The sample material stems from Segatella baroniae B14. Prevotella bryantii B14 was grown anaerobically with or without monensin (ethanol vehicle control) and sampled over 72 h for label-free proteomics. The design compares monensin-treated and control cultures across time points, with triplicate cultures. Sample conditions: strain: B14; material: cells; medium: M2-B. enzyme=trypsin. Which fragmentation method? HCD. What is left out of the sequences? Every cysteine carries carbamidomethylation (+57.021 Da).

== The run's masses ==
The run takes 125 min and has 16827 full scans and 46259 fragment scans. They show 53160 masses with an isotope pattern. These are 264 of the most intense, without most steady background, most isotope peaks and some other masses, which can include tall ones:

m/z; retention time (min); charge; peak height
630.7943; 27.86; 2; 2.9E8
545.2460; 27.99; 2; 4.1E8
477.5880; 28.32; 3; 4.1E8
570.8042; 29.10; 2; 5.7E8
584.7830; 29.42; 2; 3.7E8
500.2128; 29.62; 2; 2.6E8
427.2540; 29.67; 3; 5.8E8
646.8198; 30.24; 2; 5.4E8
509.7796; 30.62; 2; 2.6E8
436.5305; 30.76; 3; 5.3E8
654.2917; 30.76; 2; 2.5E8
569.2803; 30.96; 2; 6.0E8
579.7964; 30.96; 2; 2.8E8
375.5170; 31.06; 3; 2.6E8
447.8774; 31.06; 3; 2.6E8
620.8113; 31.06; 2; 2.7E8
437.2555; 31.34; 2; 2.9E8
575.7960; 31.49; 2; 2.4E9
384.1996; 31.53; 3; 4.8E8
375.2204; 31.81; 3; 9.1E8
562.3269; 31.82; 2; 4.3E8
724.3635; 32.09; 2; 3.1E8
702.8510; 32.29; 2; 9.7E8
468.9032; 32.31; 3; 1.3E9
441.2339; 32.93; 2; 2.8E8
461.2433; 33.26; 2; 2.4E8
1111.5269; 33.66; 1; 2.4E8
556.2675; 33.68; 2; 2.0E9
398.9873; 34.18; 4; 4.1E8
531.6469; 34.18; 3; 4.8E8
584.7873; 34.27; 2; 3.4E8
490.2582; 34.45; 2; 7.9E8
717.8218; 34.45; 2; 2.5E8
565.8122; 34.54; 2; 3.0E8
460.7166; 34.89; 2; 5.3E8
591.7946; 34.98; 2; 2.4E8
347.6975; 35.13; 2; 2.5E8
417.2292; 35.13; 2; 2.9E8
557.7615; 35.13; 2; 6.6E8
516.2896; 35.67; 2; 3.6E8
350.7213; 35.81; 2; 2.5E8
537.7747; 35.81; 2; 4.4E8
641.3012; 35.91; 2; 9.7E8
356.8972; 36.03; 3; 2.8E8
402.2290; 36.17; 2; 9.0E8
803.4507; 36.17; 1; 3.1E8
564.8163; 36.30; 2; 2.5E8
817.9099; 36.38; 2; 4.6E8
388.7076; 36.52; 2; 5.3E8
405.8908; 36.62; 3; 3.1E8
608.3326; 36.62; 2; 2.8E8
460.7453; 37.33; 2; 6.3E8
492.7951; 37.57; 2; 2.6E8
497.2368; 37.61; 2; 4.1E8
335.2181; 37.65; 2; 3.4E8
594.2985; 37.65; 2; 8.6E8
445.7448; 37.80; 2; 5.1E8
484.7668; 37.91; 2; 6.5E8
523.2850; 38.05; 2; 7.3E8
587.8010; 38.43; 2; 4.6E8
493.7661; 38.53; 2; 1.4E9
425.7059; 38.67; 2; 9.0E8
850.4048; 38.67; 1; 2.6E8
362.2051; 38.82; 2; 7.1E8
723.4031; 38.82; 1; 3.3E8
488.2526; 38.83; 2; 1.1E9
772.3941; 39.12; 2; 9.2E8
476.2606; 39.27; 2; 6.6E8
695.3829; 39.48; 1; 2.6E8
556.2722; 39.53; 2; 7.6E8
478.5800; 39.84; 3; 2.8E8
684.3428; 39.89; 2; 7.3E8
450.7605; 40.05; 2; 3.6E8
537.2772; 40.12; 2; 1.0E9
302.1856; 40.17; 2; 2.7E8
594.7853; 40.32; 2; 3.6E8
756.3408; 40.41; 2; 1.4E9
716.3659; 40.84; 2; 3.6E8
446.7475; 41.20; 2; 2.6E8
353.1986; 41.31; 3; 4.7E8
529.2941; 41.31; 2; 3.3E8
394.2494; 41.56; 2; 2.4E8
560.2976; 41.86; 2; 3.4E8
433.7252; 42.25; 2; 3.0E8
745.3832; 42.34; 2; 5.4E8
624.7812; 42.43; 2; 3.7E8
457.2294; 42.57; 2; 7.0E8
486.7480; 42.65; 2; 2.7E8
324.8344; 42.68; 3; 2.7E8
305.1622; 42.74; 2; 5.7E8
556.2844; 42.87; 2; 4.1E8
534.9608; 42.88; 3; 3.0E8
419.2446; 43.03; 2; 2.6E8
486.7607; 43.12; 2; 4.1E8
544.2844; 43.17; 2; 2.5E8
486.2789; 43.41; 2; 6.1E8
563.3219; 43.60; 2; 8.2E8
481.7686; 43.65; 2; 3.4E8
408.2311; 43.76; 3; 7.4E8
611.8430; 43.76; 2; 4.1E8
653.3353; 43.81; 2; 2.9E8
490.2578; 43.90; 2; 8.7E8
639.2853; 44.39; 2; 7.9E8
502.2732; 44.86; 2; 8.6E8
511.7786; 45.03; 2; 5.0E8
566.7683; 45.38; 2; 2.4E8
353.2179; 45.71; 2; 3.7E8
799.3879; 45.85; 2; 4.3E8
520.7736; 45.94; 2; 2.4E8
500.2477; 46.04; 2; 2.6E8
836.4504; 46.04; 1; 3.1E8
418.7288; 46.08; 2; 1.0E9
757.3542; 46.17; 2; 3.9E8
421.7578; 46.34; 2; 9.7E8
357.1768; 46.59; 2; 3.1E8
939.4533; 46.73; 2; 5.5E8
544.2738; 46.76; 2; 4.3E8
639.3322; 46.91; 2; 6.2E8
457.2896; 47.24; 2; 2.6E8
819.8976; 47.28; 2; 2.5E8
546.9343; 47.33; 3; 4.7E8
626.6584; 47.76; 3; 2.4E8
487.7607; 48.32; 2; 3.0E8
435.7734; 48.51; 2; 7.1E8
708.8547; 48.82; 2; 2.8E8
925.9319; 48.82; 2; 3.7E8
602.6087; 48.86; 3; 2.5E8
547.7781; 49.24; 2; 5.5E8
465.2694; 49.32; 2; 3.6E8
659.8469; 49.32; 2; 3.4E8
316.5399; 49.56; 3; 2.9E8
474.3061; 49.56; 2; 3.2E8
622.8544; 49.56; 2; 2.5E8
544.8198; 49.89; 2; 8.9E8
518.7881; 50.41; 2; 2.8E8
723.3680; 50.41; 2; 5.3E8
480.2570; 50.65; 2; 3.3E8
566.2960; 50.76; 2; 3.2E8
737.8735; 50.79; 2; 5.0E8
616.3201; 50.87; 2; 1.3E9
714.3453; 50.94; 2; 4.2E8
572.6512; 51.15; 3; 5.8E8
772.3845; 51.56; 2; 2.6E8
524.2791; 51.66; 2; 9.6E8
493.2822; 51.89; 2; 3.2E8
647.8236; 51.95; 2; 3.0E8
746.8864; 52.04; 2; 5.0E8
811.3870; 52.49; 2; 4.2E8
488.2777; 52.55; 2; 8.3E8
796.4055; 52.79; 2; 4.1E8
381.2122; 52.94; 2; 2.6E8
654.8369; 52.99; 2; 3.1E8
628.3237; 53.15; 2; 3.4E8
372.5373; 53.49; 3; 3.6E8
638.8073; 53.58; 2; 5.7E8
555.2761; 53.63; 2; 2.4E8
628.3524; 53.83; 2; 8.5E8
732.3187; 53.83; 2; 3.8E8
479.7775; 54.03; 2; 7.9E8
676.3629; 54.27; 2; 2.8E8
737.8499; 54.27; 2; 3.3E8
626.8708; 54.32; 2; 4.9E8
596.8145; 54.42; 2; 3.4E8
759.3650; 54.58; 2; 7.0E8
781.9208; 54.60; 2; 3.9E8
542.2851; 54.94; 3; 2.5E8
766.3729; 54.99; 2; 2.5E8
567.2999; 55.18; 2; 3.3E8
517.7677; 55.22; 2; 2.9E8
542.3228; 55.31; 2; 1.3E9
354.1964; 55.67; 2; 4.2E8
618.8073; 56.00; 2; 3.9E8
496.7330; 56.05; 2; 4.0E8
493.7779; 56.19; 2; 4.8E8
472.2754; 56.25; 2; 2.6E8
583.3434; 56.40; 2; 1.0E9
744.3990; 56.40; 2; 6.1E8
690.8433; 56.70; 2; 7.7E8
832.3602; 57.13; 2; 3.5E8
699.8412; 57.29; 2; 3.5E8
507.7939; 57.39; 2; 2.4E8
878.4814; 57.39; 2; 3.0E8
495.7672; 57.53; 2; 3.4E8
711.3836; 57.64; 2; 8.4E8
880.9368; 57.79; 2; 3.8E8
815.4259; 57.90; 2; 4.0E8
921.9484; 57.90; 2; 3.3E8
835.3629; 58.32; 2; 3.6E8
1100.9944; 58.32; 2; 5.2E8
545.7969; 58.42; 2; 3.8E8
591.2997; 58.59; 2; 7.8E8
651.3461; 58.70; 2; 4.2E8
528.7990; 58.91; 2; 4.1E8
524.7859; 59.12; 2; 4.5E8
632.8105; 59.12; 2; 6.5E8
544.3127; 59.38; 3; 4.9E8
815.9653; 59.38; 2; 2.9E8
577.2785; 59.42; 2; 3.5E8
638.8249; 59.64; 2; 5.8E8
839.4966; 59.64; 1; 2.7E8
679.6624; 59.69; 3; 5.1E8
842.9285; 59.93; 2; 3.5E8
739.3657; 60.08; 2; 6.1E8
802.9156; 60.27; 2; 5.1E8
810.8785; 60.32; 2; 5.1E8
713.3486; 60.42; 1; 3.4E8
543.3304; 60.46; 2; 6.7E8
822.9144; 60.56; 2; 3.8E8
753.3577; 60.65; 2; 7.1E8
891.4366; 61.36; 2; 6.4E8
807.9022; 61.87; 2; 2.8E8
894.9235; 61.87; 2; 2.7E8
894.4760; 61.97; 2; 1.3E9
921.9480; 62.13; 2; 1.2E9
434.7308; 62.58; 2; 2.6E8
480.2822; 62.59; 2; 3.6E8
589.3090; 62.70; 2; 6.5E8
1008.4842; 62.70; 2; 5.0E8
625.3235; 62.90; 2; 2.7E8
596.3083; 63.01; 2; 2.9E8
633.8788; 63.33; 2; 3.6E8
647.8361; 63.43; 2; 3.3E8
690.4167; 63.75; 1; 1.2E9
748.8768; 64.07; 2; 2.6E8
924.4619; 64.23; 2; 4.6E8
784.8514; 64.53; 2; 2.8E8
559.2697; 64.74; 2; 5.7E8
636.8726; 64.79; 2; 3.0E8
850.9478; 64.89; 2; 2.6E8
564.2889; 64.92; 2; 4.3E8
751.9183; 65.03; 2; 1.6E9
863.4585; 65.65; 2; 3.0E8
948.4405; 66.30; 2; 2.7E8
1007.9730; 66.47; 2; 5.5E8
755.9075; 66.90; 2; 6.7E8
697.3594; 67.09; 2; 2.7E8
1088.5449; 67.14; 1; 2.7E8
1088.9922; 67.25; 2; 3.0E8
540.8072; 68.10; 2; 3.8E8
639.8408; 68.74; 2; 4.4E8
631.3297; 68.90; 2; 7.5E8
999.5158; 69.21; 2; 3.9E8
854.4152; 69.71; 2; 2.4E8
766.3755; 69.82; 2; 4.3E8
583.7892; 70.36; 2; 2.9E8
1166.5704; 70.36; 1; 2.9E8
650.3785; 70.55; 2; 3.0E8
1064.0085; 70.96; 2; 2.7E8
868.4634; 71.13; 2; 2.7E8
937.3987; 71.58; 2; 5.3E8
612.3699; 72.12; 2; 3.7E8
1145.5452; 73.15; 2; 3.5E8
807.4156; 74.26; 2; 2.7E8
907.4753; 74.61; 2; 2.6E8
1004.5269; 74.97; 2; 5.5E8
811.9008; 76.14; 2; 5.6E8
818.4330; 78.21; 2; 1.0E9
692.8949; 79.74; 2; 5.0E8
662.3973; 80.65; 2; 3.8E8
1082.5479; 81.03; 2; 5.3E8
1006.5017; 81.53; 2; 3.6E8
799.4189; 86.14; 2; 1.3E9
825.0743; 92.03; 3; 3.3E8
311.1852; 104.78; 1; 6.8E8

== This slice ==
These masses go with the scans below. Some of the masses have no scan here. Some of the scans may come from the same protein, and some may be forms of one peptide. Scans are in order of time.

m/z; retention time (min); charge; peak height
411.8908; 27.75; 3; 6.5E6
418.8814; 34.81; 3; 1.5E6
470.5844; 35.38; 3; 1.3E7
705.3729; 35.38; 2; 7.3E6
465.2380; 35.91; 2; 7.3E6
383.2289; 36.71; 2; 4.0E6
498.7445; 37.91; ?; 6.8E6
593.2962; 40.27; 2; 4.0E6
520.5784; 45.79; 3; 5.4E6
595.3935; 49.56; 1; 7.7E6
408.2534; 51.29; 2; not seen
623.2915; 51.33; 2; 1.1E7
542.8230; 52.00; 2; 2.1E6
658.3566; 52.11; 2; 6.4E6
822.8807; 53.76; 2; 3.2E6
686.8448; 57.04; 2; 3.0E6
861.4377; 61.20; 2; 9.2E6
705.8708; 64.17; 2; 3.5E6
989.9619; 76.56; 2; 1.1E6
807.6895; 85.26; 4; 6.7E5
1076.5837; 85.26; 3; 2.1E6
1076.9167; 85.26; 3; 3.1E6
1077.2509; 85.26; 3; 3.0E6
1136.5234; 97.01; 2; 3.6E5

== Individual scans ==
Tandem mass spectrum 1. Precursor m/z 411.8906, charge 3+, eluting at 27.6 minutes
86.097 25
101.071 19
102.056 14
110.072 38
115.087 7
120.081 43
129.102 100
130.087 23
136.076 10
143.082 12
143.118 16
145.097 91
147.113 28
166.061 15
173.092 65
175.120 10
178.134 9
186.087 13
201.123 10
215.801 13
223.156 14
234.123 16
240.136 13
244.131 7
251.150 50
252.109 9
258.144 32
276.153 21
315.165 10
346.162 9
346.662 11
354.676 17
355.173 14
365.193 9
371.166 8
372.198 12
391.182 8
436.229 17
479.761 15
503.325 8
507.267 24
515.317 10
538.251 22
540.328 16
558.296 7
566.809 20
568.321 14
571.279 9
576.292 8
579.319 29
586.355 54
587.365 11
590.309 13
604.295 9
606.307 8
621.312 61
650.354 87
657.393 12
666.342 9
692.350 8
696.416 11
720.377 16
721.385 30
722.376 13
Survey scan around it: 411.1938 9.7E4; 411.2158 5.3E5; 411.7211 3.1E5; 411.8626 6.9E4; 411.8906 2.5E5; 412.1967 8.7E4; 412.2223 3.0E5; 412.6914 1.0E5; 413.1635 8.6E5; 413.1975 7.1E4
Putative peptide: TNRPVKFDEK
Estimated probability: 99%
From: Uncharacterized protein (PBR_0176, D8DZW9, Segatella baroniae)
Explained peaks: 102.06 -> immonium E, 120.08 -> immonium F, 129.10 -> y1-18, 130.09 -> y1-17, 147.11 -> y1, 258.14 -> y2-18, 276.15 -> y2, 355.17 -> b3-17, 372.20 -> b3, 391.18 -> y3, 479.76 -> b8^2, 538.25 -> y4, 540.33 -> a5, 558.30 -> y9-17^2, 566.81 -> y9^2, 568.32 -> b5, 666.34 -> y5, 696.42 -> b6
Apparently also in the isolation window: TAAAM[Oxidation]TLK/2 at m/z 411.72, with 173.09 -> b2, 244.13 -> b3, 315.17 -> b4, 579.32 -> y5, 650.35 -> y6

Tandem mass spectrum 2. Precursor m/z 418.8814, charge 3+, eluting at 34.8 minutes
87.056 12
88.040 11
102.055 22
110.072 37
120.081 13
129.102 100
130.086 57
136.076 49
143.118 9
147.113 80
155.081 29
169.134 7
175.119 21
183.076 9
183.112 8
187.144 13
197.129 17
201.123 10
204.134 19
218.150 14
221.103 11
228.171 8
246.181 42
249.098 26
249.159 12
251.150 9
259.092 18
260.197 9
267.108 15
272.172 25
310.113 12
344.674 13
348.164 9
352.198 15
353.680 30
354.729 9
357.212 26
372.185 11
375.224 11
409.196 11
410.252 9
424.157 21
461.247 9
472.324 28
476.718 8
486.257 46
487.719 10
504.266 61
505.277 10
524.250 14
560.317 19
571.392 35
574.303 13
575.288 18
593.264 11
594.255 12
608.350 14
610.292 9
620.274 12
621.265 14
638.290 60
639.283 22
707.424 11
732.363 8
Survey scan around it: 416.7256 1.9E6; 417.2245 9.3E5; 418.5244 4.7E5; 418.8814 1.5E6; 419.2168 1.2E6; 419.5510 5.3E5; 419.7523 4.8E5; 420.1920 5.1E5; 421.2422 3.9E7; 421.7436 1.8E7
Putative peptide: TIHGDNIEEVK
Estimated probability: 99%
From: Transketolase (PBR_1420, D8DVY3, Segatella baroniae)
Explained peaks: 87.06 -> immonium N, 88.04 -> immonium D, 102.06 -> immonium E, 110.07 -> immonium H, 129.10 -> y1-18, 130.09 -> y1-17, 147.11 -> y1, 187.14 -> a2, 197.13 -> b2-18, 228.17 -> y2-18, 246.18 -> y2, 310.11 -> int HGD, 352.20 -> b3, 357.21 -> y3-18, 375.22 -> y3, 424.16 -> int HGDN, 486.26 -> y4-18, 504.27 -> y4, 524.25 -> b5, 610.29 -> a6, 620.27 -> b6-18, 621.27 -> b6-17, 638.29 -> b6

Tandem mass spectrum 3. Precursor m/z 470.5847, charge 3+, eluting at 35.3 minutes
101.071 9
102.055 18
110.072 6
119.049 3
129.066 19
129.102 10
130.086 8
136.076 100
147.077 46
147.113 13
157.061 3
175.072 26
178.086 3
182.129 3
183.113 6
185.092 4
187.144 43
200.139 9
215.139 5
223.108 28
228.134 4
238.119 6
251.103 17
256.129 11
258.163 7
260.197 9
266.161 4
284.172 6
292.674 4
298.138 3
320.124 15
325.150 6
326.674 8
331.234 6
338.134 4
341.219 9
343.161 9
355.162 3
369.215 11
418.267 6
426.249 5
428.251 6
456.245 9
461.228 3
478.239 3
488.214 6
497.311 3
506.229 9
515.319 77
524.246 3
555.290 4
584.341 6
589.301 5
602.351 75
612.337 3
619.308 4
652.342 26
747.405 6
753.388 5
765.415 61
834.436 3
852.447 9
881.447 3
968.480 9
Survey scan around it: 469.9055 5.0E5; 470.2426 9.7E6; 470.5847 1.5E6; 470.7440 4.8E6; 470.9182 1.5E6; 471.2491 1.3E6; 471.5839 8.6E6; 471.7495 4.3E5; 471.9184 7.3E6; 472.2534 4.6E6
Putative peptide: TIQVSGATPEAAHK
Estimated probability: 99%
From: Uncharacterized protein (PBR_0176, D8DZW9, Segatella baroniae)
Explained peaks: 101.07 -> immonium Q, 102.06 -> immonium E, 110.07 -> immonium H, 129.10 -> y1-18, 130.09 -> y1-17, 147.11 -> y1, 187.14 -> a2, 215.14 -> b2, 266.16 -> y2-18, 284.17 -> y2, 326.67 -> y6^2, 426.25 -> y4, 555.29 -> y5, 589.30 -> y12-18^2, 652.34 -> y6, 753.39 -> y7, 881.45 -> y9, 968.48 -> y10

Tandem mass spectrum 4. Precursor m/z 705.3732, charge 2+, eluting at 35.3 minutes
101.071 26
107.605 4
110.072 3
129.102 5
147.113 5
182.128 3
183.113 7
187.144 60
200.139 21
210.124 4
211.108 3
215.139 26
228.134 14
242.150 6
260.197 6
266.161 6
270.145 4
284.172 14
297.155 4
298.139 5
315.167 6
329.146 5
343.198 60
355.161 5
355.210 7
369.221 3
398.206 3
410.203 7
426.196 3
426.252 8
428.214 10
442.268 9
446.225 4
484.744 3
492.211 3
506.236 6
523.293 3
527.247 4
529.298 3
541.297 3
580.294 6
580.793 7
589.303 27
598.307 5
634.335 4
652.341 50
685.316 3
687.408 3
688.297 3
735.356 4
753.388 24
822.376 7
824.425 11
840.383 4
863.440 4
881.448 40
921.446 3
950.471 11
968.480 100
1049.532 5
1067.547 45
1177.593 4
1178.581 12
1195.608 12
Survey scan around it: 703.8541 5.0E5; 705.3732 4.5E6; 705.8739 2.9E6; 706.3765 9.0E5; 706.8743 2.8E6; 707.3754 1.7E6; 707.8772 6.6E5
Same neutral mass as scan 3, in a different charge state and at about the same time. Shared peaks include scan 3's b2, y1, y2, y6, y7, y9 and y10.
Putative peptide: TIQVSGATPEAAHK
Estimated probability: 99%
From: Uncharacterized protein (PBR_0176, D8DZW9, Segatella baroniae)
Explained peaks: 101.07 -> immonium Q, 110.07 -> immonium H, 129.10 -> y1-18, 147.11 -> y1, 187.14 -> a2, 200.14 -> int QV-28, 215.14 -> b2, 228.13 -> int QV, 242.15 -> int IQ, 266.16 -> y2-18, 270.15 -> int ATP, 284.17 -> y2, 297.16 -> int QVS-18, 298.14 -> int PEA, 315.17 -> int QVS, 343.20 -> b3, 355.21 -> y3, 442.27 -> b4, 484.74 -> y10^2, 506.24 -> int PEAAH, 529.30 -> b5, 589.30 -> y12-18^2, 598.31 -> y12^2, 634.34 -> y6-18, 652.34 -> y6, 753.39 -> y7, 824.43 -> y8, 863.44 -> y9-18, 881.45 -> y9, 950.47 -> y10-18, 968.48 -> y10, 1049.53 -> y11-18, 1067.55 -> y11, 1177.59 -> y12-18, 1178.58 -> y12-17, 1195.61 -> y12

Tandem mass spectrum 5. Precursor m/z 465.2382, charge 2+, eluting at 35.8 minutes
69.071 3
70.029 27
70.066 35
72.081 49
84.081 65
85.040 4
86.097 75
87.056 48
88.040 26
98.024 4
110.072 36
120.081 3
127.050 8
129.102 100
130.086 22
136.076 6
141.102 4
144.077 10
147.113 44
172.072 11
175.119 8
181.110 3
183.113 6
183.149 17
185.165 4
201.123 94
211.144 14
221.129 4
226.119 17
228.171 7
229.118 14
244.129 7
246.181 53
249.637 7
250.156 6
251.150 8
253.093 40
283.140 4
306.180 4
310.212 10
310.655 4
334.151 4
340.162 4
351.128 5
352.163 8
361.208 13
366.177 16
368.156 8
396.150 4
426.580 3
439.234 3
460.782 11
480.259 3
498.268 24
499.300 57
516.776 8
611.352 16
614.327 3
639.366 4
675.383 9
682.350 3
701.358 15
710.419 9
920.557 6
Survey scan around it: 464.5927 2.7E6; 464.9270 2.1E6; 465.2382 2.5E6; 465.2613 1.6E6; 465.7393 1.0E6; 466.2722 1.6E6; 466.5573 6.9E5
Putative peptide: DLSDPQVR
Estimated probability: 95%
From: Uncharacterized protein (PBR_0176, D8DZW9, Segatella baroniae)
Explained peaks: 70.07 -> immonium P, 72.08 -> immonium V, 86.10 -> immonium L/I, 88.04 -> a1, 175.12 -> y1, 201.12 -> a2, 229.12 -> b2, 250.16 -> y4^2, 499.30 -> y4, 614.33 -> y5, 701.36 -> y6
Apparently also in the isolation window: NGGDKPLVIHDVK/3 at m/z 464.59, with 147.11 -> y1, 172.07 -> b2, 246.18 -> y2, 361.21 -> y3, 498.27 -> y4, 611.35 -> y5, 682.35 -> b7, 710.42 -> y6, 920.56 -> y8

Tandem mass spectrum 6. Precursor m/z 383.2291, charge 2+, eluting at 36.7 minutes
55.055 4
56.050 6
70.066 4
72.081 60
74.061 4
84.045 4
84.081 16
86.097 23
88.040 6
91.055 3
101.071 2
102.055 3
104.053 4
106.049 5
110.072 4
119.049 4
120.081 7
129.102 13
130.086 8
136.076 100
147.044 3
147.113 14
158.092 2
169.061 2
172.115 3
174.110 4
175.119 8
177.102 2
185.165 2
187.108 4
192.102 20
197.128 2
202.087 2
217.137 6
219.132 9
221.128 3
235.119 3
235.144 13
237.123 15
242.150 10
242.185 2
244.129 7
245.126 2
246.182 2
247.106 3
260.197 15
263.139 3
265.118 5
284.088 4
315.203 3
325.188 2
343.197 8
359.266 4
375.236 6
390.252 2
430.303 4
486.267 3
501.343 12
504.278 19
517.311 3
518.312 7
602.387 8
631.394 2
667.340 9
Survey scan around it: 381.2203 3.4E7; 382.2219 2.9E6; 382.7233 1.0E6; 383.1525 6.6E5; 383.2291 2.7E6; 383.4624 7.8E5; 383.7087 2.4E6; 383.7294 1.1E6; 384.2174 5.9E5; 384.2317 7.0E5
Putative peptide: YTAAVIK
Estimated probability: 99%
From: Uncharacterized protein (PBR_0176, D8DZW9, Segatella baroniae)
Explained peaks: 72.08 -> immonium V, 74.06 -> immonium T, 84.08 -> immonium K-17, 86.10 -> immonium L/I, 129.10 -> y1-18, 130.09 -> y1-17, 136.08 -> immonium Y, 147.11 -> y1, 237.12 -> a2, 242.15 -> int AAV, 242.19 -> y2-18, 244.13 -> int TAA, 247.11 -> b2-18, 260.20 -> y2, 265.12 -> b2, 343.20 -> int TAAV, 359.27 -> y3, 430.30 -> y4, 501.34 -> y5, 602.39 -> y6

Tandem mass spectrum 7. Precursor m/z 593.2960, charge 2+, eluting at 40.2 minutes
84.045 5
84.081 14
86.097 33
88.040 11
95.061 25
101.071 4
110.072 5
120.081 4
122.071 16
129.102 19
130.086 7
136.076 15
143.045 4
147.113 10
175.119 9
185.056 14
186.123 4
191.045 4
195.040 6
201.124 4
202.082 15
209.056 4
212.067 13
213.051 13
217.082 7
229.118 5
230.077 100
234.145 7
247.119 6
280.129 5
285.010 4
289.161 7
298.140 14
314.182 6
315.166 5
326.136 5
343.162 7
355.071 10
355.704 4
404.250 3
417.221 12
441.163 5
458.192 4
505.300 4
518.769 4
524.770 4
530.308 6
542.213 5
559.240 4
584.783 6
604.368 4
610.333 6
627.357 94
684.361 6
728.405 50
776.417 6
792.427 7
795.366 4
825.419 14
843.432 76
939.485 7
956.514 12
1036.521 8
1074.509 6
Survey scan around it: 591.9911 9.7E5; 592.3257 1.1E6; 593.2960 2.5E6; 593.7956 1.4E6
Putative peptide: DNIDTPIQNR
Estimated probability: 99%
From: DUF4254 domain-containing protein (PBR_0082, D8DXP9, Segatella baroniae)
Explained peaks: 84.05 -> immonium Q-17, 86.10 -> immonium L/I, 88.04 -> a1, 101.07 -> immonium Q, 175.12 -> y1, 201.12 -> int ID-28, 202.08 -> a2, 212.07 -> b2-18, 213.05 -> b2-17, 217.08 -> int DT, 229.12 -> int ID, 230.08 -> b2, 289.16 -> y2, 314.18 -> y5^2, 315.17 -> a3, 326.14 -> b3-17, 343.16 -> b3, 355.70 -> y6-18^2, 417.22 -> y3, 441.16 -> b4-17, 458.19 -> b4, 530.31 -> y4, 542.21 -> b5-17, 559.24 -> b5, 584.78 -> precursor-17^2, 610.33 -> y5-17, 627.36 -> y5, 728.41 -> y6, 825.42 -> y7-18, 843.43 -> y7, 939.49 -> y8-17, 956.51 -> y8

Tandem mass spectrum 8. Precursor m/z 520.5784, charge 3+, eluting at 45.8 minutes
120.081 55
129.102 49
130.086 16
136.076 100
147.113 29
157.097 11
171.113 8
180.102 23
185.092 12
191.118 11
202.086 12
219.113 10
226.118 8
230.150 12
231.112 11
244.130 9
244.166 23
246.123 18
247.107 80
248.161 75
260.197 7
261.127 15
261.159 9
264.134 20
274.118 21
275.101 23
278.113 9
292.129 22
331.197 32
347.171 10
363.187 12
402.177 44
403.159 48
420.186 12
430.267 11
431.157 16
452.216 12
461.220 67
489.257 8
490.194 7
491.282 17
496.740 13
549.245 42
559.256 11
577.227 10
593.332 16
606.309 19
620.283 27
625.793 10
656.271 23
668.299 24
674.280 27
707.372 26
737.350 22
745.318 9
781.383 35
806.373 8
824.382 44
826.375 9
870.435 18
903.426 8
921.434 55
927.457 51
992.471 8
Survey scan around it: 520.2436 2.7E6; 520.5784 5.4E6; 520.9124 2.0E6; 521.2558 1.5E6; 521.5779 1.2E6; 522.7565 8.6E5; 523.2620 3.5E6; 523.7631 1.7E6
Putative peptide: QYQFAPSMDKDTK selected as M+1
Estimated probability: 99%
From: Uncharacterized protein (PBR_0176, D8DZW9, Segatella baroniae)
Explained peaks: 120.08 -> immonium F, 129.10 -> y1-18, 130.09 -> y1-17, 136.08 -> immonium Y, 147.11 -> y1, 157.10 -> int PS-28, 185.09 -> int PS, 191.12 -> int FA-28, 219.11 -> int FA, 230.15 -> y2-18, 244.13 -> int DK, 248.16 -> y2, 264.13 -> a2, 274.12 -> b2-18, 275.10 -> b2-17, 292.13 -> b2, 347.17 -> int QFA, 363.19 -> y3, 402.18 -> b3-18, 403.16 -> b3-17, 420.19 -> b3, 431.16 -> int PSMD, 452.22 -> y8-18^2, 461.22 -> y8^2, 490.19 -> int MDKD, 491.28 -> y4, 496.74 -> y9^2, 549.25 -> b4-18, 559.26 -> int PSMDK, 606.31 -> y5, 620.28 -> b5-18, 625.79 -> y11-17^2, 674.28 -> int PSMDKD, 737.35 -> y6, 806.37 -> y7-18, 824.38 -> y7, 903.43 -> y8-18, 921.43 -> y8, 992.47 -> y9

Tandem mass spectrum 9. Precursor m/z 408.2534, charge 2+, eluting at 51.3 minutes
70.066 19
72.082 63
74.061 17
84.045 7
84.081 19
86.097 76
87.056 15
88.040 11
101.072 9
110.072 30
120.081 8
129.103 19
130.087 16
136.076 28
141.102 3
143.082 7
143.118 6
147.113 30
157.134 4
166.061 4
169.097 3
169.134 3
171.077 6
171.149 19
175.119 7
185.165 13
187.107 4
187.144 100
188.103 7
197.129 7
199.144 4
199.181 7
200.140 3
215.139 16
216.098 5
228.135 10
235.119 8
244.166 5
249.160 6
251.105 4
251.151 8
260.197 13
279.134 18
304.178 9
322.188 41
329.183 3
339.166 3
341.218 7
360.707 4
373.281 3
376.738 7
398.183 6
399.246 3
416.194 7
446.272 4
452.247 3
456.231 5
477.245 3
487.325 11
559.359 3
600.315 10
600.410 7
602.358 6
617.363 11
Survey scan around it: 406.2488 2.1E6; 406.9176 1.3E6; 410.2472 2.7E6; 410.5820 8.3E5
Putative peptide: NTLNIIK
Estimated probability: 75%
Close rivals: NTLNILK 25%
From: Uncharacterized protein (PBR_0176, D8DZW9, Segatella baroniae)
Explained peaks (first sequence): 74.06 -> immonium T, 84.08 -> immonium K-17, 86.10 -> immonium L/I, 87.06 -> a1, 129.10 -> y1-18, 130.09 -> y1-17, 147.11 -> y1, 188.10 -> a2, 216.10 -> b2, 244.17 -> y4^2, 260.20 -> y2, 329.18 -> b3, 341.22 -> int LNI, 373.28 -> y3, 399.25 -> precursor-18^2, 487.33 -> y4, 600.41 -> y5

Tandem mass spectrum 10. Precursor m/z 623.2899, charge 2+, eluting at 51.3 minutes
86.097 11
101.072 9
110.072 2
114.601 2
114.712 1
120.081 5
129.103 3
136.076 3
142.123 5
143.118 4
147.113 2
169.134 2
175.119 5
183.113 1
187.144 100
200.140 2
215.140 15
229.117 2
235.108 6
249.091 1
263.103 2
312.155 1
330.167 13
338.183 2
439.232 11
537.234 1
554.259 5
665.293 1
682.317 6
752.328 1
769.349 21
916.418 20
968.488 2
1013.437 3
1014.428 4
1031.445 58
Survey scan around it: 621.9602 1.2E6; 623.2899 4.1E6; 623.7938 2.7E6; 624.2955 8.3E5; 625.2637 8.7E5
Putative peptide: TIDFSQDTYR
Estimated probability: 99%
From: Uncharacterized protein (PBR_0176, D8DZW9, Segatella baroniae)
Explained peaks: 86.10 -> immonium L/I, 101.07 -> immonium Q, 120.08 -> immonium F, 136.08 -> immonium Y, 175.12 -> y1, 187.14 -> a2, 215.14 -> b2, 229.12 -> int ID, 235.11 -> int FS, 263.10 -> int DF, 312.16 -> b3-18, 330.17 -> b3, 338.18 -> y2, 439.23 -> y3, 537.23 -> y4-17, 554.26 -> y4, 665.29 -> y5-17, 682.32 -> y5, 752.33 -> y6-17, 769.35 -> y6, 916.42 -> y7, 1013.44 -> y8-18, 1014.43 -> y8-17, 1031.45 -> y8

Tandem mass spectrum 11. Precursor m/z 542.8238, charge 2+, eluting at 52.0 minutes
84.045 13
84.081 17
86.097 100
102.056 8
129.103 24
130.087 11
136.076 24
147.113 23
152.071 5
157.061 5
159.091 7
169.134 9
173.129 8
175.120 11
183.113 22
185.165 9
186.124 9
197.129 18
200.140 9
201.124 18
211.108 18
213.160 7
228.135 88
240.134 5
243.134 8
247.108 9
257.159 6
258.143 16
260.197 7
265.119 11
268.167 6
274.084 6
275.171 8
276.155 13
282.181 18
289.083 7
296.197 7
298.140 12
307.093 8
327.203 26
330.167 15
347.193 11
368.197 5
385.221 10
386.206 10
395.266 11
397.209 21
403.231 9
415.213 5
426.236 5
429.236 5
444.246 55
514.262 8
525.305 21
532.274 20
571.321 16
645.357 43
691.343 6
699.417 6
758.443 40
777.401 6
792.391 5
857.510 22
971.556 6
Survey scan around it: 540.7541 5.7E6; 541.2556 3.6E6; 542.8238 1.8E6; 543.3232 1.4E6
Putative peptide: LNVLLEQQK
Estimated probability: 99%
From: DUF4254 domain-containing protein (PBR_0082, D8DXP9, Segatella baroniae)
Explained peaks: 84.05 -> immonium E-18, 84.08 -> immonium K-17, 86.10 -> immonium L/I, 102.06 -> immonium E, 129.10 -> y1-18, 130.09 -> y1-17, 147.11 -> y1, 185.17 -> int VL-28, 200.14 -> a2, 211.11 -> b2-17, 213.16 -> int VL, 228.14 -> b2, 243.13 -> int LE, 257.16 -> y2-18, 258.14 -> y2-17, 275.17 -> y2, 327.20 -> b3, 385.22 -> y3-18, 386.21 -> y3-17, 403.23 -> y3, 514.26 -> y4-18, 532.27 -> y4, 645.36 -> y5, 758.44 -> y6, 857.51 -> y7, 971.56 -> y8

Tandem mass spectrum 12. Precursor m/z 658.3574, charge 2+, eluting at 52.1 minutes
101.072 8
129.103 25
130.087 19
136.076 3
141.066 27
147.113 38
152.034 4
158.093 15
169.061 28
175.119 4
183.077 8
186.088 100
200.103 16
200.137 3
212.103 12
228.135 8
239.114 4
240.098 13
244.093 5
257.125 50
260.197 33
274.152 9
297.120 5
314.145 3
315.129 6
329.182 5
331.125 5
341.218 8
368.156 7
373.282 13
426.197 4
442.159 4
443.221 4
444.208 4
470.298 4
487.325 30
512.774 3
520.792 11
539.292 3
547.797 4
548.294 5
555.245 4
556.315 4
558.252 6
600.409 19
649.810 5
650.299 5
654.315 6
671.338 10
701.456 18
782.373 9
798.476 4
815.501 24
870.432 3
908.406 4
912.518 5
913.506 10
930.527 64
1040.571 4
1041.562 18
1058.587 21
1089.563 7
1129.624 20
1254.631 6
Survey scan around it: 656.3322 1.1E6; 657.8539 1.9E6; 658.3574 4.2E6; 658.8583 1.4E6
Putative peptide: ANAQDNTLNIIK selected as M+1
Estimated probability: 99%
From: Uncharacterized protein (PBR_0176, D8DZW9, Segatella baroniae)
Explained peaks: 101.07 -> immonium Q, 129.10 -> y1-18, 130.09 -> y1-17, 147.11 -> y1, 158.09 -> a2, 169.06 -> b2-17, 186.09 -> b2, 200.10 -> int AQ, 228.14 -> int LN, 239.11 -> b3-18, 240.10 -> b3-17, 244.09 -> int QD, 257.13 -> b3, 260.20 -> y2, 314.15 -> int NAQ, 315.13 -> int AQD, 329.18 -> int NTL, 331.13 -> int DNT, 341.22 -> int LNI, 368.16 -> b4-17, 373.28 -> y3, 444.21 -> int DNTL, 470.30 -> y4-17, 487.33 -> y4, 520.79 -> y9-18^2, 556.32 -> y10-18^2, 600.41 -> y5, 701.46 -> y6, 798.48 -> y7-17, 815.50 -> y7, 912.52 -> y8-18, 913.51 -> y8-17, 930.53 -> y8, 1040.57 -> y9-18, 1041.56 -> y9-17, 1058.59 -> y9, 1129.62 -> y10

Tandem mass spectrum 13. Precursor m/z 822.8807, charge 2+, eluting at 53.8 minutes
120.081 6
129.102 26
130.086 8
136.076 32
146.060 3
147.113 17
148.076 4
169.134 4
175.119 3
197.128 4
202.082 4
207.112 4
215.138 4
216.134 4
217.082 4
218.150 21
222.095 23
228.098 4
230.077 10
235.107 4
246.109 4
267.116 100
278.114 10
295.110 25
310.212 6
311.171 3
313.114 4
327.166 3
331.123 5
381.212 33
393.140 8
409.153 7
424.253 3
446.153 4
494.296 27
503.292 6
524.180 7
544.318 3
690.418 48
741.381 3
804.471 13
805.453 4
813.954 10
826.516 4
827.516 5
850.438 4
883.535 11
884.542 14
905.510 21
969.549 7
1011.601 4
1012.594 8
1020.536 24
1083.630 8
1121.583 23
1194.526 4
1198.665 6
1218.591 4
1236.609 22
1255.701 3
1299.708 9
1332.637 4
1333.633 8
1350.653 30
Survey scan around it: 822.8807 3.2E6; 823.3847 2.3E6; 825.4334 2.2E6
Putative peptide: MYNDTDTNPVLYAK
Estimated probability: 99%
From: DUF4254 domain-containing protein (PBR_0082, D8DXP9, Segatella baroniae)
Explained peaks: 129.10 -> y1-18, 130.09 -> y1-17, 136.08 -> immonium Y, 147.11 -> y1, 169.13 -> int PV-28, 197.13 -> int PV, 202.08 -> int ND-28, 207.11 -> int YA-28, 217.08 -> int DT, 218.15 -> y2, 230.08 -> int ND, 235.11 -> int YA, 267.12 -> a2, 278.11 -> int YN, 295.11 -> b2, 310.21 -> int PVL, 311.17 -> int NPV, 313.11 -> int NDT-18, 331.12 -> int NDT, 381.21 -> y3, 393.14 -> int YND, 409.15 -> b3, 424.25 -> int NPVL, 446.15 -> int NDTD, 494.30 -> y4, 524.18 -> b4, 690.42 -> y6, 905.51 -> y8, 1020.54 -> y9, 1121.58 -> y10, 1218.59 -> y11-18, 1236.61 -> y11, 1332.64 -> y12-18, 1333.63 -> y12-17, 1350.65 -> y12

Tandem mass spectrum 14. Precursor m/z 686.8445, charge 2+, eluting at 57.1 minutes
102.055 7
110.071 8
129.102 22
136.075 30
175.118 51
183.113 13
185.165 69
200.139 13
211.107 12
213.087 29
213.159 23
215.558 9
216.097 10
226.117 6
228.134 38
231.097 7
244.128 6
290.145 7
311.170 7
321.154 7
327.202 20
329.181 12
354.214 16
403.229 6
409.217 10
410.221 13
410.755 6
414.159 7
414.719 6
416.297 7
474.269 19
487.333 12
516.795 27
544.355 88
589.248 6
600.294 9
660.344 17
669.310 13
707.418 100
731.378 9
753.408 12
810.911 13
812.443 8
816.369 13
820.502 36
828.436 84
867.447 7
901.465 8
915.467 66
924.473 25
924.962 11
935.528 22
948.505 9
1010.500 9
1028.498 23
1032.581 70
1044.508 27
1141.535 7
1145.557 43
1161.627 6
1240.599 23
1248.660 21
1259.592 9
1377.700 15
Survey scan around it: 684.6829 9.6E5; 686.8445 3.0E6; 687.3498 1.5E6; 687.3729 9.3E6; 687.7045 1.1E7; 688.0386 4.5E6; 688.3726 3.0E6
Putative peptide: INTESPAWAIDR
Estimated probability: 99%
From: DUF4254 domain-containing protein (PBR_0082, D8DXP9, Segatella baroniae)
Explained peaks: 102.06 -> immonium E, 175.12 -> y1, 200.14 -> a2, 211.11 -> b2-17, 228.13 -> b2, 290.15 -> y2, 311.17 -> b3-18, 329.18 -> b3, 403.23 -> y3, 414.72 -> y7^2, 474.27 -> y4, 660.34 -> y5, 731.38 -> y6, 828.44 -> y7, 915.47 -> y8, 1044.51 -> y9, 1145.56 -> y10, 1259.59 -> y11
Apparently also in the isolation window: VINLDKESEPDIYGAIKR/3 at m/z 687.37, with 213.16 -> b2, 327.20 -> b3, 416.30 -> y3, 487.33 -> y4, 544.36 -> y5, 707.42 -> y6, 820.50 -> y7, 935.53 -> y8, 1032.58 -> y9, 1161.63 -> y10, 1240.60 -> b11, 1248.66 -> y11, 1377.70 -> y12

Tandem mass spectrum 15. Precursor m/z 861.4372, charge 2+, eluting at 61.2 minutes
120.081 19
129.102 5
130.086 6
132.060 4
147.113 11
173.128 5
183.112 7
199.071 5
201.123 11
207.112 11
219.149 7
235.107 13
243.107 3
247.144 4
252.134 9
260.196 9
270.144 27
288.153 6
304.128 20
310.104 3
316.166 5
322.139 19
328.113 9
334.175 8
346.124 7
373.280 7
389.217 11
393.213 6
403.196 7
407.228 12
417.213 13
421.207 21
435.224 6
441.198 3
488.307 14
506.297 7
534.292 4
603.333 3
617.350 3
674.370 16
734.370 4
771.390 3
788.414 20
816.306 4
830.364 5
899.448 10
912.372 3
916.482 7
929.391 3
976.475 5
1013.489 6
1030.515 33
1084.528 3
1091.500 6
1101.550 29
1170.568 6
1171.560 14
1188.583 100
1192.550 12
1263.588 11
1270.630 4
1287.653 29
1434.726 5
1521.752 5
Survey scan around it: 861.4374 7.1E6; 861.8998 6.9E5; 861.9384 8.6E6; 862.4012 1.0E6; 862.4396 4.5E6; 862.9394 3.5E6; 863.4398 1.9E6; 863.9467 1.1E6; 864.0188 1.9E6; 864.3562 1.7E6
Putative peptide: ISSFVSANQNGEDLLK
Estimated probability: 99%
From: Uncharacterized protein (PBR_0176, D8DZW9, Segatella baroniae)
Explained peaks: 120.08 -> immonium F, 129.10 -> y1-18, 130.09 -> y1-17, 147.11 -> y1, 173.13 -> a2, 183.11 -> b2-18, 201.12 -> b2, 207.11 -> int SF-28, 219.15 -> int FV-28, 235.11 -> int SF, 243.11 -> int NQ, 247.14 -> int FV, 260.20 -> y2, 270.14 -> b3-18, 288.15 -> b3, 304.13 -> int SSF-18, 316.17 -> int SFV-18, 322.14 -> int SSF, 334.18 -> int SFV, 373.28 -> y3, 407.23 -> a4, 417.21 -> b4-18, 421.21 -> int SSFV, 435.22 -> b4, 488.31 -> y4, 506.30 -> a5, 534.29 -> b5, 617.35 -> y5, 674.37 -> y6, 771.39 -> y7-17, 788.41 -> y7, 899.45 -> y8-17, 1013.49 -> y9-17, 1030.52 -> y9, 1084.53 -> y10-17, 1101.55 -> y10, 1170.57 -> y11-18, 1171.56 -> y11-17, 1188.58 -> y11, 1270.63 -> y12-17, 1287.65 -> y12, 1434.73 -> y13, 1521.75 -> y14

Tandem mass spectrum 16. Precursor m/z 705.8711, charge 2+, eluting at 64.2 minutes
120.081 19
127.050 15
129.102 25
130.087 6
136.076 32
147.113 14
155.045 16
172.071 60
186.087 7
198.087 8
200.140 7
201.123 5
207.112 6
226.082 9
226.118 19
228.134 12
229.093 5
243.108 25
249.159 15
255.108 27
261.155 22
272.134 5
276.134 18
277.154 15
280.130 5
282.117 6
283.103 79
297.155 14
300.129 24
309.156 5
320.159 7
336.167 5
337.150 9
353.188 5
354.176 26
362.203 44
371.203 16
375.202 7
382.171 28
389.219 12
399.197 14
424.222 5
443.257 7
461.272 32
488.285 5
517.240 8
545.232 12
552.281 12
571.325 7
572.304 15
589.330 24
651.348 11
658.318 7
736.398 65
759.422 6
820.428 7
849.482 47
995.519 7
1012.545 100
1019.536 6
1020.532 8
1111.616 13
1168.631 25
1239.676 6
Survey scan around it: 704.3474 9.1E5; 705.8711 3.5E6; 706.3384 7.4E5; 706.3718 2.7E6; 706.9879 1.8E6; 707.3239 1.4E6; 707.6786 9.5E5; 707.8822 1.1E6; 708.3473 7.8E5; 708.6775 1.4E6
Putative peptide: GNAGVYLFQVTNK
Estimated probability: 99%
From: Uncharacterized protein (PBR_0176, D8DZW9, Segatella baroniae)
Explained peaks: 120.08 -> immonium F, 129.10 -> y1-18, 130.09 -> y1-17, 136.08 -> immonium Y, 147.11 -> y1, 155.05 -> b2-17, 172.07 -> b2, 186.09 -> int NA, 200.14 -> int QV-28, 201.12 -> int VT, 226.08 -> b3-17, 228.13 -> int QV, 243.11 -> b3, 249.16 -> int YL-28, 261.16 -> y2, 272.13 -> a4, 276.13 -> int FQ, 277.15 -> int YL, 282.12 -> b4-18, 283.10 -> b4-17, 300.13 -> b4, 320.16 -> int GVY, 362.20 -> y3, 371.20 -> a5, 375.20 -> int FQV, 382.17 -> b5-17, 389.22 -> int LFQ, 399.20 -> b5, 424.22 -> int YLF, 443.26 -> y4-18, 461.27 -> y4, 488.29 -> int LFQV, 545.23 -> b6-17, 552.28 -> int YLFQ, 571.33 -> y5-18, 572.30 -> y5-17, 589.33 -> y5, 658.32 -> b7-17, 736.40 -> y6, 849.48 -> y7, 995.52 -> y8-17, 1012.55 -> y8, 1111.62 -> y9, 1168.63 -> y10, 1239.68 -> y11

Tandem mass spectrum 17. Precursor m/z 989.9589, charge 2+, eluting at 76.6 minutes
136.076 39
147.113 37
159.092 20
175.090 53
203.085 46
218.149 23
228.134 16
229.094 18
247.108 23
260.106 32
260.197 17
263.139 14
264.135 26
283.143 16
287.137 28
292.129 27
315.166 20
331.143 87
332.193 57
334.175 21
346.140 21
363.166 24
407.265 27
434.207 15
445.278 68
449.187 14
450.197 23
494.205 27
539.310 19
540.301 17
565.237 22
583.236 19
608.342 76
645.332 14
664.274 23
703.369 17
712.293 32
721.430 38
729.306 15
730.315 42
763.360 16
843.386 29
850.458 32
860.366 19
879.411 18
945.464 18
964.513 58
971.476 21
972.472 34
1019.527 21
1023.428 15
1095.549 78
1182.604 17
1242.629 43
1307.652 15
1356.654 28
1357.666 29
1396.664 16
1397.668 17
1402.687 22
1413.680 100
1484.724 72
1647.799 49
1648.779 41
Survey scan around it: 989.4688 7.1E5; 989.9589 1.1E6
Putative peptide: AMQYAGNFMNELYLNAK selected as M+1
Estimated probability: 99%
From: Uncharacterized protein (PBR_0176, D8DZW9, Segatella baroniae)
Explained peaks: 136.08 -> immonium Y, 147.11 -> y1, 175.09 -> a2, 203.09 -> b2, 218.15 -> y2, 228.13 -> int LN, 260.11 -> int MQ, 264.14 -> int QY-28, 292.13 -> int QY, 315.17 -> y3-17, 331.14 -> b3, 332.19 -> y3, 363.17 -> int QYA, 445.28 -> y4, 494.21 -> b4, 565.24 -> b5, 608.34 -> y5, 721.43 -> y6, 850.46 -> y7, 879.41 -> y15-18^2, 964.51 -> y8, 1095.55 -> y9, 1242.63 -> y10, 1356.65 -> y11, 1357.67 -> y11 iso1, 1396.66 -> y12-17, 1397.67 -> y12-17 iso1, 1413.68 -> y12, 1484.72 -> y13, 1647.80 -> y14

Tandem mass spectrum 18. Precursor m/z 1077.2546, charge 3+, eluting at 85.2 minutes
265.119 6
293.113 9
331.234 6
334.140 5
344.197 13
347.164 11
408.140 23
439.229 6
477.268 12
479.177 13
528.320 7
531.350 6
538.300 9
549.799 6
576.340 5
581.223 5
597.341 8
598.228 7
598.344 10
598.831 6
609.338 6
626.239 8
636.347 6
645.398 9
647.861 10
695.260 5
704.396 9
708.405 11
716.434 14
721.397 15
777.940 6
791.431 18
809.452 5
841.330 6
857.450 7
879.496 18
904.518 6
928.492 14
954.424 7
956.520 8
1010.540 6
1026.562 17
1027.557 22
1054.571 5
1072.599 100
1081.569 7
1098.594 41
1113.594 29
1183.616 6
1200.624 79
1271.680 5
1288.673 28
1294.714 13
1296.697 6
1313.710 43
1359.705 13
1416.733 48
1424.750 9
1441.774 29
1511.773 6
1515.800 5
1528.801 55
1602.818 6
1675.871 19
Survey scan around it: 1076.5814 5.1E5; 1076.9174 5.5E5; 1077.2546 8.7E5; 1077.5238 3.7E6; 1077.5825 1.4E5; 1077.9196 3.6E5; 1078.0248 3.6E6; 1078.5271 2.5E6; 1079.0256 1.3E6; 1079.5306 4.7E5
Putative peptide: VAPVNQVTFAAPVFIASVGASEPALSGAVSATAK selected as M+2
Estimated probability: 99%
From: Uncharacterized protein (PBR_0176, D8DZW9, Segatella baroniae)
Explained peaks: 344.20 -> int PVF, 439.23 -> int PVNQ, 477.27 -> y5, 528.32 -> int PVFIA, 538.30 -> int PVNQV, 576.34 -> y6, 609.34 -> b6, 704.40 -> y8, 708.41 -> b7, 791.43 -> y9, 809.45 -> b8, 904.52 -> y10, 956.52 -> b9, 1010.54 -> b10-17, 1027.56 -> b10, 1072.60 -> y12, 1081.57 -> b11-17, 1098.59 -> b11, 1288.67 -> y14, 1294.71 -> b13, 1359.71 -> y15, 1416.73 -> y16, 1424.75 -> b14-17, 1441.77 -> b14, 1515.80 -> y17, 1602.82 -> y18

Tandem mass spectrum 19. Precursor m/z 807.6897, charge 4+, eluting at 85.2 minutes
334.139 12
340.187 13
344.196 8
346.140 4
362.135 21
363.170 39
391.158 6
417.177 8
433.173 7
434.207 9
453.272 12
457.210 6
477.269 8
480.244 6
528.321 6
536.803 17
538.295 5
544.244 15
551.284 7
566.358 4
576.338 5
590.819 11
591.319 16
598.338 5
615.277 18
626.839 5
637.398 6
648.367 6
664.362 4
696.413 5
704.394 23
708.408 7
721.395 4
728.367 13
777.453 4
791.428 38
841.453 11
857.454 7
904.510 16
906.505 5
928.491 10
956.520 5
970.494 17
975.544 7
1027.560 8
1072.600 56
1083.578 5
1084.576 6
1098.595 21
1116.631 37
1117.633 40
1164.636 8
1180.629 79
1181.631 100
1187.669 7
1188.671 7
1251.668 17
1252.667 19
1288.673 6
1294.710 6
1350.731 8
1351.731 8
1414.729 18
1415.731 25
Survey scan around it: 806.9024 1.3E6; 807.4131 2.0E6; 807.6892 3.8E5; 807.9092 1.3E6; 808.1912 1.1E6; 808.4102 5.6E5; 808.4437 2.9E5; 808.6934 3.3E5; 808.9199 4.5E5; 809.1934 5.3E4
Putative peptide: VAPVNQVTFAAPVFIASVGASEPALSGAVSATAK
Estimated probability: 90%
From: Uncharacterized protein (PBR_0176, D8DZW9, Segatella baroniae)
Explained peaks: 344.20 -> int PVF, 477.27 -> y5, 528.32 -> int PVFIA, 536.80 -> y12^2, 538.30 -> int PVNQV, 576.34 -> y6, 591.32 -> b6-18, 704.39 -> y8, 708.41 -> b7, 791.43 -> y9, 904.51 -> y10, 956.52 -> b9, 975.54 -> y11, 1027.56 -> b10, 1072.60 -> y12, 1098.60 -> b11, 1251.67 -> y27-18^2, 1288.67 -> y14, 1294.71 -> b13
Apparently also in the isolation window: AQYAPIELIASYM[Oxidation]K/2 at m/z 807.41, with 434.21 -> b4, 457.21 -> y3, 544.24 -> y4, 615.28 -> y5, 728.37 -> y6, 841.45 -> y7, 970.49 -> y8, 1083.58 -> y9, 1180.63 -> y10, 1414.73 -> y12

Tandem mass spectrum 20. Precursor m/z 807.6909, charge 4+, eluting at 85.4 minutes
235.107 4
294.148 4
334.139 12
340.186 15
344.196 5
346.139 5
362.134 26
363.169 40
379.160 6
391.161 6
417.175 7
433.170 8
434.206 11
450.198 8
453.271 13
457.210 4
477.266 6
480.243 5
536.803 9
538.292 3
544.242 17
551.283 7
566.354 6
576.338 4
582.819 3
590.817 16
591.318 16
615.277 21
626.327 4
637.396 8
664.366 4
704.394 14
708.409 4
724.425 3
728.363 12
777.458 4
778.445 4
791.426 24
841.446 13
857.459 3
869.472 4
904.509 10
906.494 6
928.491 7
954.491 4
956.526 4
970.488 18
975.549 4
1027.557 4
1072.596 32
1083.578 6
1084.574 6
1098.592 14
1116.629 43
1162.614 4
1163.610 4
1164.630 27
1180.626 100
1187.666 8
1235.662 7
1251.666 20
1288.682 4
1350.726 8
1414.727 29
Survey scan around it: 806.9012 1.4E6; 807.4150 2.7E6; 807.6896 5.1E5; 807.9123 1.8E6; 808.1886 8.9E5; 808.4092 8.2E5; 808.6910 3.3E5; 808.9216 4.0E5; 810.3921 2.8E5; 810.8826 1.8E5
Same precursor as scan 19 and at about the same time. Recurring here: scan 19's y6, y8, y9, y10, y11, y12, y12^2 and y14.
Putative peptide: VAPVNQVTFAAPVFIASVGASEPALSGAVSATAK
Estimated probability: 90%
From: Uncharacterized protein (PBR_0176, D8DZW9, Segatella baroniae)
Explained peaks: 344.20 -> int PVF, 477.27 -> y5, 536.80 -> y12^2, 576.34 -> y6, 591.32 -> b6-18, 704.39 -> y8, 708.41 -> b7, 791.43 -> y9, 904.51 -> y10, 956.53 -> b9, 975.55 -> y11, 1027.56 -> b10, 1072.60 -> y12, 1098.59 -> b11, 1251.67 -> y27-18^2, 1288.68 -> y14
Apparently also in the isolation window: AQYAPIELIASYM[Oxidation]K/2 at m/z 807.41, with 294.15 -> y2, 363.17 -> b3, 434.21 -> b4, 457.21 -> y3, 544.24 -> y4, 615.28 -> y5, 728.36 -> y6, 841.45 -> y7, 970.49 -> y8, 1083.58 -> y9, 1180.63 -> y10, 1414.73 -> y12

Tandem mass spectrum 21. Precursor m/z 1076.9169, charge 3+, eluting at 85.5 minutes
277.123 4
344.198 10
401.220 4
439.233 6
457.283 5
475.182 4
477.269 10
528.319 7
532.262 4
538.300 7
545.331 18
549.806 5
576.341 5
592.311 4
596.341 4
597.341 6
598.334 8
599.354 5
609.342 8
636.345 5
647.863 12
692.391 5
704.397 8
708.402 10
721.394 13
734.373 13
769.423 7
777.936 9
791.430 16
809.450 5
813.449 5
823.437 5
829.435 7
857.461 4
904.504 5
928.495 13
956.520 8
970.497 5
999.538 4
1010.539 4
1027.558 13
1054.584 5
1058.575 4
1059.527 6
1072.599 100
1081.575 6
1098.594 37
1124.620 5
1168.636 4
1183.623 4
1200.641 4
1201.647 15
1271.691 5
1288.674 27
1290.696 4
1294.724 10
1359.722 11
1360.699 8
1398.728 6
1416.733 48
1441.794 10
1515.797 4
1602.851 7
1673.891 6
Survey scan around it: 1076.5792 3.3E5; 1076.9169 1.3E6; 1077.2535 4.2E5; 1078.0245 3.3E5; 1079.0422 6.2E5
Putative peptide: VAPVNQVTFAAPVFIASVGASEPALSGAVSATAK selected as M+1
Estimated probability: 99%
From: Uncharacterized protein (PBR_0176, D8DZW9, Segatella baroniae)
Explained peaks: 344.20 -> int PVF, 439.23 -> int PVNQ, 457.28 -> int PVFI, 477.27 -> y5, 528.32 -> int PVFIA, 538.30 -> int PVNQV, 576.34 -> y6, 592.31 -> b6-17, 609.34 -> b6, 704.40 -> y8, 708.40 -> b7, 791.43 -> y9, 809.45 -> b8, 904.50 -> y10, 956.52 -> b9, 1010.54 -> b10-17, 1027.56 -> b10, 1054.58 -> y12-18, 1072.60 -> y12, 1081.58 -> b11-17, 1098.59 -> b11, 1183.62 -> y13-18, 1201.65 -> y13, 1288.67 -> y14, 1294.72 -> b13, 1359.72 -> y15, 1398.73 -> y16-18, 1416.73 -> y16, 1441.79 -> b14, 1515.80 -> y17, 1602.85 -> y18, 1673.89 -> y19

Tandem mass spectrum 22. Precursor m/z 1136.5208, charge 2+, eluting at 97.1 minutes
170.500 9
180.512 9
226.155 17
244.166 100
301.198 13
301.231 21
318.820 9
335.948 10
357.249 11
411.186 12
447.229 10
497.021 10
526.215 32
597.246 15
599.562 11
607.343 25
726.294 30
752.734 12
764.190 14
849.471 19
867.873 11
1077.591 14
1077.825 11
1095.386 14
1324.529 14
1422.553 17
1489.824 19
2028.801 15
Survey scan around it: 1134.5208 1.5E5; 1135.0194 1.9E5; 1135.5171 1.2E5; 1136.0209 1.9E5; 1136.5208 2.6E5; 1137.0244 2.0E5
Putative peptide: unidentified

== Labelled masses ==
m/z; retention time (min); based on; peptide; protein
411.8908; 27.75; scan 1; TNRPVKFDEK; Uncharacterized protein (D8DZW9)
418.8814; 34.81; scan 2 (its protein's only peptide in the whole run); TIHGDNIEEVK; Transketolase (D8DVY3) (rests on one peptide)
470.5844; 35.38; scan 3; TIQVSGATPEAAHK; Uncharacterized protein (D8DZW9)
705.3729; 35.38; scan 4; TIQVSGATPEAAHK; Uncharacterized protein (D8DZW9)
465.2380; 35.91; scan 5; DLSDPQVR; Uncharacterized protein (D8DZW9)
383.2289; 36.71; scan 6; YTAAVIK; Uncharacterized protein (D8DZW9)
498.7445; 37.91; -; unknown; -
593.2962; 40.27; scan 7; DNIDTPIQNR; DUF4254 domain-containing protein (D8DXP9)
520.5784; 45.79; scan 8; QYQFAPSMDKDTK selected as M+1; Uncharacterized protein (D8DZW9)
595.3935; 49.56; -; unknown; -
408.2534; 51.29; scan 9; NTLNIIK (I or L uncertain); Uncharacterized protein (D8DZW9)
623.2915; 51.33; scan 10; TIDFSQDTYR; Uncharacterized protein (D8DZW9)
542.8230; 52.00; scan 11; LNVLLEQQK; DUF4254 domain-containing protein (D8DXP9)
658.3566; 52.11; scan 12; ANAQDNTLNIIK selected as M+1; Uncharacterized protein (D8DZW9)
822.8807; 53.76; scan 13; MYNDTDTNPVLYAK; DUF4254 domain-containing protein (D8DXP9)
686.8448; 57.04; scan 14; INTESPAWAIDR; DUF4254 domain-containing protein (D8DXP9)
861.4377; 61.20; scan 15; ISSFVSANQNGEDLLK; Uncharacterized protein (D8DZW9)
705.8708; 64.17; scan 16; GNAGVYLFQVTNK; Uncharacterized protein (D8DZW9)
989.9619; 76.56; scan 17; AMQYAGNFMNELYLNAK selected as M+1; Uncharacterized protein (D8DZW9)
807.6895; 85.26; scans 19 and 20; VAPVNQVTFAAPVFIASVGASEPALSGAVSATAK; Uncharacterized protein (D8DZW9)
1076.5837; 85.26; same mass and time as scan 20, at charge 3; VAPVNQVTFAAPVFIASVGASEPALSGAVSATAK; Uncharacterized protein (D8DZW9)
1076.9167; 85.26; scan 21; VAPVNQVTFAAPVFIASVGASEPALSGAVSATAK selected as M+1; Uncharacterized protein (D8DZW9)
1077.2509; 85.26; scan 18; VAPVNQVTFAAPVFIASVGASEPALSGAVSATAK selected as M+2; Uncharacterized protein (D8DZW9)
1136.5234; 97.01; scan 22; unknown; -

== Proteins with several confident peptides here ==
- Scans 1, 3, 4, 5, 6, 8, 9, 10, 12, 15, 16, 17, 18, 19, 20 and 21: 12 peptides of Uncharacterized protein (PBR_0176, D8DZW9, Segatella baroniae). These scans cover residues 339-350, 365-378, 413-425, 463-469, 471-480, 486-501, 571-578, 614-647, 657-679 and 689-705 of its 714 residues.
- Scans 7, 11, 13 and 14: 4 peptides of DUF4254 domain-containing protein (PBR_0082, D8DXP9, Segatella baroniae). These scans cover residues 22-31, 108-119, 151-159 and 187-200 of its 201 residues.